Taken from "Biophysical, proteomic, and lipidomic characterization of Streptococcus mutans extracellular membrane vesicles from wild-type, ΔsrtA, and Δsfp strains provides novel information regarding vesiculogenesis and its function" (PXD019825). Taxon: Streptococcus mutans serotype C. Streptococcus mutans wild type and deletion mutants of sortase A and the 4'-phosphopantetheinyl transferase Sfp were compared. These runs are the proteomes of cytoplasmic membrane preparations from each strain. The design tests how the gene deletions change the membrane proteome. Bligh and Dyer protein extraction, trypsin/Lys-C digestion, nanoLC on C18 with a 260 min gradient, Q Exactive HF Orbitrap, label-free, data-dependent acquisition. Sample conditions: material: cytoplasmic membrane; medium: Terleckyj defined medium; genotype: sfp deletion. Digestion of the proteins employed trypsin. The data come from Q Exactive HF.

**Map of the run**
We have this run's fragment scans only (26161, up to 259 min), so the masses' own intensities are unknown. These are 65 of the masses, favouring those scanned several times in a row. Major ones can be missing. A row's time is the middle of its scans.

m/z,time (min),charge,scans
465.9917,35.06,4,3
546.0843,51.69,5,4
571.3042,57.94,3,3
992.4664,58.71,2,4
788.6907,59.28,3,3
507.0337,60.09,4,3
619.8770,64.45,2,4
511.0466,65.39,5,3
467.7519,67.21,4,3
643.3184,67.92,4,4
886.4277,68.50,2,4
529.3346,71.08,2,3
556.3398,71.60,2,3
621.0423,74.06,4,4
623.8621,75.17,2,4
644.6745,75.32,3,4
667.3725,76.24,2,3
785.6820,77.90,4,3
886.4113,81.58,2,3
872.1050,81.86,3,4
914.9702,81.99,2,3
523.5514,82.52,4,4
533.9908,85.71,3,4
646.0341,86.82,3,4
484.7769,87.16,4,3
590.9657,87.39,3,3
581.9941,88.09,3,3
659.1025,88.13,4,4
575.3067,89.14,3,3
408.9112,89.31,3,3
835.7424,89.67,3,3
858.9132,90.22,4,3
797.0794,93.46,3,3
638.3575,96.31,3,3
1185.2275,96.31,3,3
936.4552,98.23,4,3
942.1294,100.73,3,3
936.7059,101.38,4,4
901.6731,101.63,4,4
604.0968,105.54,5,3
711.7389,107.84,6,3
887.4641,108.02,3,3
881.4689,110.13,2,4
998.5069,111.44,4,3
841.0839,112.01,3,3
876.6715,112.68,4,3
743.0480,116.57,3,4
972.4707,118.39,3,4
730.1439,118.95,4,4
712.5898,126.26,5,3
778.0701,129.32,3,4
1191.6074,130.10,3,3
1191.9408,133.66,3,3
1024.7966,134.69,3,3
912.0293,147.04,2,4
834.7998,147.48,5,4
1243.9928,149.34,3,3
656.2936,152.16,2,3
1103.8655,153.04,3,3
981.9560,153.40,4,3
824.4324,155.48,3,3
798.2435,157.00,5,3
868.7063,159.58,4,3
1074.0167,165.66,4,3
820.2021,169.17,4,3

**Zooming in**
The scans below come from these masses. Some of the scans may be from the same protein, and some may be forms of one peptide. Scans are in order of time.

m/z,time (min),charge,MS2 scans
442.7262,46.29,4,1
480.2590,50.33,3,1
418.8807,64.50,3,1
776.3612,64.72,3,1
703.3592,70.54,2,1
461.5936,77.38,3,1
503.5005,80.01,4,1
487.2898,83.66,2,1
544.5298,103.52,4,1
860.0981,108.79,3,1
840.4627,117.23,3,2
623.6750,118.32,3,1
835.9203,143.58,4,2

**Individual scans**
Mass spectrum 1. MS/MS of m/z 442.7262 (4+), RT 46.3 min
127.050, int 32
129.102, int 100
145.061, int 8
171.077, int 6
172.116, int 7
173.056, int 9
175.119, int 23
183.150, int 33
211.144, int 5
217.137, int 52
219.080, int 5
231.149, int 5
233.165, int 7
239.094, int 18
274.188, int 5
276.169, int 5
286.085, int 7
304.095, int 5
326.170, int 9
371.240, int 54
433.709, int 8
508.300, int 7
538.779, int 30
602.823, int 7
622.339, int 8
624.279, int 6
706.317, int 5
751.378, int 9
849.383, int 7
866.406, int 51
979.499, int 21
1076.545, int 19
Matched peaks:
| m/z | ion |
|---|---|
| 175.12 | y1 +R |
| 274.19 | y2 +V |
| 371.24 | y3 +P |
| 508.30 | y4 +H |
| 622.34 | y5 +N |
| 751.38 | y6 +E |
| 866.41 | y7 +D |
| 433.71 | y7++ |
| 979.50 | y8 +I |
| 1076.55 | y9 +P |
| 538.78 | y9++ |
| 602.82 | y10++ +K |
| 173.06 | b2 +GD |
| 304.10 | b3 +M |
| 849.38 | y7-NH3 |
| 286.09 | b3-H2O |
| 145.06 | a2 |
| 183.15 | PI-CO internal |
| 211.14 | PI internal |
| 276.17 | FK internal |
| 326.17 | PID internal |
| 706.32 | PIDENH internal |
First choice: GDMLFKPIDENHPVR
Estimated confidence: firm, 99%

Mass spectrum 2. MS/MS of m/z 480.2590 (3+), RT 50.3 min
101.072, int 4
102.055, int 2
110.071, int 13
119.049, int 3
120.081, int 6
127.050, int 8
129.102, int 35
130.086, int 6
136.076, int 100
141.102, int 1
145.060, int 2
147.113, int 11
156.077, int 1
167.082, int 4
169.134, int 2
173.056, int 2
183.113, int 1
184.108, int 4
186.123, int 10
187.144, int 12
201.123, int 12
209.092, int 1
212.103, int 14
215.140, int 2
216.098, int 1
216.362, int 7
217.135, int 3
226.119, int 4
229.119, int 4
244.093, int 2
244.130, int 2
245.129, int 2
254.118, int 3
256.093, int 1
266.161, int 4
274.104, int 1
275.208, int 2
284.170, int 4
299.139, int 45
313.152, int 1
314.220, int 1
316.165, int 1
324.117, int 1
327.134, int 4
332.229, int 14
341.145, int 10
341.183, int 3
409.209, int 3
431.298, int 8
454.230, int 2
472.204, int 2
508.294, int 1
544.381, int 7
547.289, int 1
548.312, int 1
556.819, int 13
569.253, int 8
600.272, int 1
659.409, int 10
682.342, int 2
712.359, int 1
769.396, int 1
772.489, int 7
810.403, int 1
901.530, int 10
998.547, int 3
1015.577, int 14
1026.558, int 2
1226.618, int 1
Matched peaks:
| m/z | ion |
|---|---|
| 147.11 | y1 +K |
| 275.21 | y2 +K |
| 332.23 | y3 +G |
| 431.30 | y4 +V |
| 544.38 | y5 +L |
| 659.41 | y6 +D |
| 772.49 | y7 +L |
| 901.53 | y8 +E |
| 1015.58 | y9 +N |
| 508.29 | y9++ |
| 556.82 | y10++ +P |
| 327.13 | b2 +YY |
| 129.10 | y1-H2O |
| 130.09 | y1-NH3 |
| 314.22 | y3-H2O |
| 998.55 | y9-NH3 |
| 299.14 | a2 |
| 184.11 | PN-CO internal |
| 186.12 | GK internal |
| 201.12 | LD-CO internal |
| 212.10 | PN internal |
| 216.10 | NE-CO internal |
| 229.12 | LD internal |
| 244.09 | NE internal |
| 341.15 | PNE internal |
| 454.23 | PNEL internal |
| 472.20 | NELD internal |
| 569.25 | PNELD internal |
| 682.34 | PNELDL internal |
| 102.06 | imm(E) |
| 136.08 | imm(Y) |
First choice: YYPNELDLVGKK
Estimated confidence: firm, 99%

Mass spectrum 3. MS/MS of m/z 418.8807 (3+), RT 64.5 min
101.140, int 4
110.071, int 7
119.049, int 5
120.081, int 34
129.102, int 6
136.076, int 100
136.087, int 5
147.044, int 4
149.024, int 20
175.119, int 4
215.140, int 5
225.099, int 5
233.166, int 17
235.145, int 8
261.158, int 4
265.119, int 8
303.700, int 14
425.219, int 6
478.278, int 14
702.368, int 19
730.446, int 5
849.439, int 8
Matched peaks:
| m/z | ion |
|---|---|
| 175.12 | y1 +R |
| 478.28 | y4 +FGV |
| 702.37 | y6 +SH |
| 849.44 | y7 +F |
| 425.22 | y7++ |
| 265.12 | a2 |
| 225.10 | SH internal |
| 233.17 | LF-CO internal |
| 261.16 | LF internal |
| 110.07 | imm(H) |
| 120.08 | imm(F) |
| 136.08 | imm(Y) |
First choice: YELFSHFGVR
Estimated confidence: good, 90%

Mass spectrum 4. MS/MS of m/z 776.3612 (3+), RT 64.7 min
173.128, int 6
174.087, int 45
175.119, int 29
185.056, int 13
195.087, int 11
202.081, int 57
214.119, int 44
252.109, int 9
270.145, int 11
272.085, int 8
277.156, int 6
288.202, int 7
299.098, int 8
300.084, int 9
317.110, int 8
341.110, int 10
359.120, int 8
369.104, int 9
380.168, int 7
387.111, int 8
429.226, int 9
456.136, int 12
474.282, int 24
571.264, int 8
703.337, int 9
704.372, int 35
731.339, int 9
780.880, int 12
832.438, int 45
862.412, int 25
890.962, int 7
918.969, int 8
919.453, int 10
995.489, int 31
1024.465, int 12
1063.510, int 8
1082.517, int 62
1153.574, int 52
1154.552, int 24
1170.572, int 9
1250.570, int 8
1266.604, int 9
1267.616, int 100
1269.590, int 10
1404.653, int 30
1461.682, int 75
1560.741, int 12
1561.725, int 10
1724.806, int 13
Matched peaks:
| m/z | ion |
|---|---|
| 175.12 | y1 +R |
| 288.20 | y2 +L |
| 474.28 | y3 +W |
| 704.37 | y5 +TE |
| 832.44 | y6 +Q |
| 995.49 | y7 +Y |
| 1082.52 | y8 +S |
| 1153.57 | y9 +A |
| 1267.62 | y10 +N |
| 1404.65 | y11 +H |
| 1461.68 | y12 +G |
| 731.34 | y12++ |
| 1560.74 | y13 +V |
| 780.88 | y13++ |
| 862.41 | y14++ +Y |
| 918.97 | y15++ +I |
| 1063.51 | y18++ +DSS |
| 202.08 | b2 +NS |
| 317.11 | b3 +D |
| 1250.57 | y10-NH3 |
| 185.06 | b2-NH3 |
| 299.10 | b3-H2O |
| 300.08 | b3-NH3 |
| 387.11 | b4-NH3 |
| 174.09 | a2 |
| 195.09 | GH internal |
| 252.11 | HN internal |
| 277.16 | IY internal |
| 380.17 | GHNA internal |
First choice: NSDSSIYVGHNASYQTEWLR
Estimated confidence: firm, 99%

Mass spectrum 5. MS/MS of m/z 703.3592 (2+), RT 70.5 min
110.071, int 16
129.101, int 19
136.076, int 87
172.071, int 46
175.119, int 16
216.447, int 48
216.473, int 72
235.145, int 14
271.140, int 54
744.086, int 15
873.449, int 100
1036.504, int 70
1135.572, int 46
Matched peaks:
| m/z | ion |
|---|---|
| 175.12 | y1 +R |
| 873.45 | y7 |
| 1036.50 | y8 +Y |
| 1135.57 | y9 +V |
| 172.07 | b2 +GN |
| 271.14 | b3 +V |
| 136.08 | imm(Y) |
First choice: GNVVYPEMLVER
Estimated confidence: good, 90%

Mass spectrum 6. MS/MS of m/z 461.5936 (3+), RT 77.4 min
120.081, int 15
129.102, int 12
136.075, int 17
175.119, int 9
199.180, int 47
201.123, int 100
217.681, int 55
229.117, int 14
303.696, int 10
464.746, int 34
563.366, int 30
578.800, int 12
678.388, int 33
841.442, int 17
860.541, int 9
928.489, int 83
Matched peaks:
| m/z | ion |
|---|---|
| 175.12 | y1 +R |
| 563.37 | y4 +KFI |
| 678.39 | y5 +D |
| 841.44 | y6 +Y |
| 928.49 | y7 +S |
| 464.75 | y7++ |
| 578.80 | y9++ +DI |
| 199.18 | a2 |
| 201.12 | IS internal |
| 229.12 | LD internal |
| 120.08 | imm(F) |
| 136.08 | imm(Y) |
First choice: LLDISYDKFIR
Estimated confidence: firm, 99%

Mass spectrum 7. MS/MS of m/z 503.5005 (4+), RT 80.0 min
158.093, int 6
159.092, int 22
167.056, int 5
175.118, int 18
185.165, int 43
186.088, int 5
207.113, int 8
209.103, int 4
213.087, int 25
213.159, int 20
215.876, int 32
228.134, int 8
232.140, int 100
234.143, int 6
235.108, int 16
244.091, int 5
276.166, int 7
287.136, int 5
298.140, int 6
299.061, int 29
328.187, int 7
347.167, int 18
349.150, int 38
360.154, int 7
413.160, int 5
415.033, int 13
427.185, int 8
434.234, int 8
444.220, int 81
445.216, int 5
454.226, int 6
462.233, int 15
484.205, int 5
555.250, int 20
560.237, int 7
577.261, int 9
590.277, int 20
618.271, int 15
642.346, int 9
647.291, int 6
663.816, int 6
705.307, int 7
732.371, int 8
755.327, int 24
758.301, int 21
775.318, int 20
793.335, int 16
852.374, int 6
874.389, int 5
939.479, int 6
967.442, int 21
Matched peaks:
| m/z | ion |
|---|---|
| 175.12 | y1 +R |
| 232.14 | y2 +G |
| 347.17 | y3 +D |
| 444.22 | y4 +P |
| 213.16 | b2 +LV |
| 328.19 | b3 +D |
| 590.28 | b10++ |
| 663.82 | b11++ +F |
| 158.09 | y1-NH3 |
| 555.25 | y5-NH3 |
| 185.17 | a2 |
| 209.10 | HA internal |
| 213.09 | PD internal |
| 360.15 | PDF internal |
| 454.23 | IQPD internal |
First choice: LVDFFHAHPDFIQPDGR
Estimated confidence: firm, 99%

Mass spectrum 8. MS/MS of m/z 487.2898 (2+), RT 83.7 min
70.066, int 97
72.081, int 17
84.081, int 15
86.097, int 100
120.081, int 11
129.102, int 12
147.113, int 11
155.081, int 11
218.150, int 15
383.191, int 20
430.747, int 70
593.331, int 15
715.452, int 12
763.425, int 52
Matched peaks:
| m/z | ion |
|---|---|
| 147.11 | y1 +K |
| 218.15 | y2 +A |
| 593.33 | y5 +DLF |
| 763.43 | y7 +GI |
| 430.75 | y8++ +P |
| 129.10 | y1-H2O |
| 155.08 | PG internal |
| 383.19 | PGID internal |
| 70.07 | imm(P) |
| 84.08 | imm(K-NH3) |
| 86.10 | imm(L/I) |
| 120.08 | imm(F) |
First choice: LPGIDLFAK
Estimated confidence: firm, 99%

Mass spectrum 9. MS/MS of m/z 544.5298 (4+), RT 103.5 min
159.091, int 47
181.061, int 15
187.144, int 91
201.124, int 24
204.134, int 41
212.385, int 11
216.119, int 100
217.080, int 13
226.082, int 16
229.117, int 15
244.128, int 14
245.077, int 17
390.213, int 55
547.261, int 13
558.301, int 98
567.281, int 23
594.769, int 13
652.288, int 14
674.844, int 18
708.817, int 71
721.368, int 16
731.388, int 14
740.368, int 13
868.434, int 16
Matched peaks:
| m/z | ion |
|---|---|
| 204.13 | y2 +GK |
| 390.21 | y3 +W |
| 558.30 | y5 +PA |
| 721.37 | y6 +Y |
| 868.43 | y7 +F |
| 226.08 | b2-H2O |
| 567.28 | b5-H2O |
| 201.12 | DI-CO internal |
| 217.08 | DE-CO internal |
| 229.12 | DI internal |
| 244.13 | DK internal |
| 245.08 | DE internal |
| 159.09 | imm(W) |
First choice: QDILDEIDKVHFYPAWGK at M+1
Estimated confidence: good, 90%

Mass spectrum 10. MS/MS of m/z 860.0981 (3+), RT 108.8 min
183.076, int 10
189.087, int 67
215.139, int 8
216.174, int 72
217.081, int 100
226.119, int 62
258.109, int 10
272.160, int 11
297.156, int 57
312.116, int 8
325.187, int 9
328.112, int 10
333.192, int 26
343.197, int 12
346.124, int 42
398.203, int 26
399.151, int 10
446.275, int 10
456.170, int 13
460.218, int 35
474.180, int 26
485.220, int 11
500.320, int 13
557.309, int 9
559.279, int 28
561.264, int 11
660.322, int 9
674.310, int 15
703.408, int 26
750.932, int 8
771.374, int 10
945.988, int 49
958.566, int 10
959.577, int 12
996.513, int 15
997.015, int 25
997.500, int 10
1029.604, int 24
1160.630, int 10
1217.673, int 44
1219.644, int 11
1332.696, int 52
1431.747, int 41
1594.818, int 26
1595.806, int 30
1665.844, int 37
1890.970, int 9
Matched peaks:
| m/z | ion |
|---|---|
| 333.19 | y2 +WK |
| 446.28 | y3 +L |
| 703.41 | y5 +KE |
| 958.57 | y8 +VGV |
| 1029.60 | y9 +A |
| 1160.63 | y10 +M |
| 1217.67 | y11 +G |
| 1332.70 | y12 +D |
| 1431.75 | y13 +V |
| 1594.82 | y14 +Y |
| 1665.84 | y15 +A |
| 1890.97 | y17 +PQ |
| 945.99 | y17++ |
| 996.51 | y18++ +T |
| 217.08 | b2 +SE |
| 346.12 | b3 +E |
| 474.18 | b5 +AG |
| 557.31 | y4-H2O |
| 343.20 | y5-H2O++ |
| 328.11 | b3-H2O |
| 399.15 | b4-H2O |
| 456.17 | b5-H2O |
| 189.09 | a2 |
| 215.14 | IT internal |
| 226.12 | PQ internal |
| 258.11 | EAG internal |
| 272.16 | GIT internal |
| 297.16 | PQA internal |
| 398.20 | TPQA internal |
| 460.22 | PQAY internal |
| 674.31 | PQAYVD internal |
| 959.58 | y8 iso1 |
| 997.02 | y18++ iso1 |
First choice: SEEAGITPQAYVDGMAVGVKELWK
Estimated confidence: firm, 99%

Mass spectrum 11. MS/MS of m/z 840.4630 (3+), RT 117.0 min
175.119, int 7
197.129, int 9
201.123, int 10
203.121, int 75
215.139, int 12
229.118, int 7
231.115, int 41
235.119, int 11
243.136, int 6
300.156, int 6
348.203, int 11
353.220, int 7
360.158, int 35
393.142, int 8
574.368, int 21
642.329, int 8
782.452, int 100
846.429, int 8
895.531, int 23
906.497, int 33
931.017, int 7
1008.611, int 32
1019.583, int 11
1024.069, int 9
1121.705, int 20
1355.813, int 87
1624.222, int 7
Matched peaks:
| m/z | ion |
|---|---|
| 175.12 | y1 +R |
| 782.45 | y7 |
| 895.53 | y8 +I |
| 1008.61 | y9 +L |
| 1121.71 | y10 +L |
| 1355.81 | y12 +PH |
| 931.02 | y16++ |
| 1024.07 | y18++ +SV |
| 231.12 | b2 +MV |
| 360.16 | b3 +E |
| 203.12 | a2 |
| 197.13 | PV internal |
| 201.12 | LS internal |
| 215.14 | EL-CO internal |
| 229.12 | VE internal |
| 235.12 | PH internal |
| 243.14 | EL internal |
| 348.20 | IPH internal |
| 393.14 | YND internal |
| 574.37 | PHLLI internal |
First choice: MVELSVYNDIPHLLIPVVTNPR
Estimated confidence: good, 90%

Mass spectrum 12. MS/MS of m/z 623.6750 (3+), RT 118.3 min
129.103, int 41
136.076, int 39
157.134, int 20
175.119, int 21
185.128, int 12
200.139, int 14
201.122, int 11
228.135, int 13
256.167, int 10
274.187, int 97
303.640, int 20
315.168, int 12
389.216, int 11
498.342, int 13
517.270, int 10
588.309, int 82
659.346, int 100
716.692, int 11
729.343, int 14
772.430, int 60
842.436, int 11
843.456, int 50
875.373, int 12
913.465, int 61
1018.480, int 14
Matched peaks:
| m/z | ion |
|---|---|
| 175.12 | y1 +R |
| 274.19 | y2 +V |
| 389.22 | y3 +D |
| 517.27 | y4 +Q |
| 588.31 | y5 +A |
| 659.35 | y6 +A |
| 772.43 | y7 +L |
| 843.46 | y8 +A |
| 201.12 | b2 +IS |
| 315.17 | b3 +N |
| 729.34 | b7 |
| 842.44 | b8 +L |
| 913.47 | b9 +A |
| 157.13 | LA-CO internal |
| 185.13 | LA internal |
| 200.14 | NL-CO internal |
| 228.14 | NL internal |
| 256.17 | ALA internal |
First choice: ISNLADDLALALAAQDVR
Estimated confidence: firm, 99%

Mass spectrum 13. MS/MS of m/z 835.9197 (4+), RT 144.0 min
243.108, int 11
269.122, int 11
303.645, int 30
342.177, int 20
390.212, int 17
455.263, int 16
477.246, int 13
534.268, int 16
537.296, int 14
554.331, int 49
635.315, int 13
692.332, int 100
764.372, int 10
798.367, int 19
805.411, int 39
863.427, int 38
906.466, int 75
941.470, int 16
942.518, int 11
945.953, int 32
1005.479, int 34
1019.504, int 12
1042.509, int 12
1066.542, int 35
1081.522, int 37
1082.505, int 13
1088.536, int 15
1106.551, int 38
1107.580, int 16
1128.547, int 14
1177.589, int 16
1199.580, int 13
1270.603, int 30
Matched peaks: no assignments
First choice: unidentified

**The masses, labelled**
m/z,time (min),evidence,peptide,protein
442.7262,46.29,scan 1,GDMLFKPIDENHPVR,ftsK
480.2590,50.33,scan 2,YYPNELDLVGKK,metS
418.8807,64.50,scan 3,YELFSHFGVR,ftsK
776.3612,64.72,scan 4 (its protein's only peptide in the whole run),NSDSSIYVGHNASYQTEWLR,ABC transporter permease (A0AAX1K3R7) (rests on one peptide)
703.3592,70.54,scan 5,GNVVYPEMLVER,metS
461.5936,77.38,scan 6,LLDISYDKFIR,metS
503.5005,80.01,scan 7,LVDFFHAHPDFIQPDGR,metS
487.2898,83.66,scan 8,LPGIDLFAK,ftsK
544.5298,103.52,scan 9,QDILDEIDKVHFYPAWGK at M+1,ileS
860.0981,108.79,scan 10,SEEAGITPQAYVDGMAVGVKELWK,metS
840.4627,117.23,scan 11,MVELSVYNDIPHLLIPVVTNPR,ftsK
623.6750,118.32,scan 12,ISNLADDLALALAAQDVR,ftsK
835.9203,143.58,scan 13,no label,-

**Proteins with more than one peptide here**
- Scans 1, 3, 8, 11 and 12: 5 peptides of DNA translocase FtsK (ftsK, Q8DSX7). These scans cover residues 318-326, 384-401, 503-524, 541-550 and 662-676 of its 787 residues.
- Scans 2, 5, 6, 7 and 10: 5 peptides of Methionine--tRNA ligase (metS, Q8DSW8). These scans cover residues 62-96, 182-198, 316-327 and 611-622 of its 669 residues.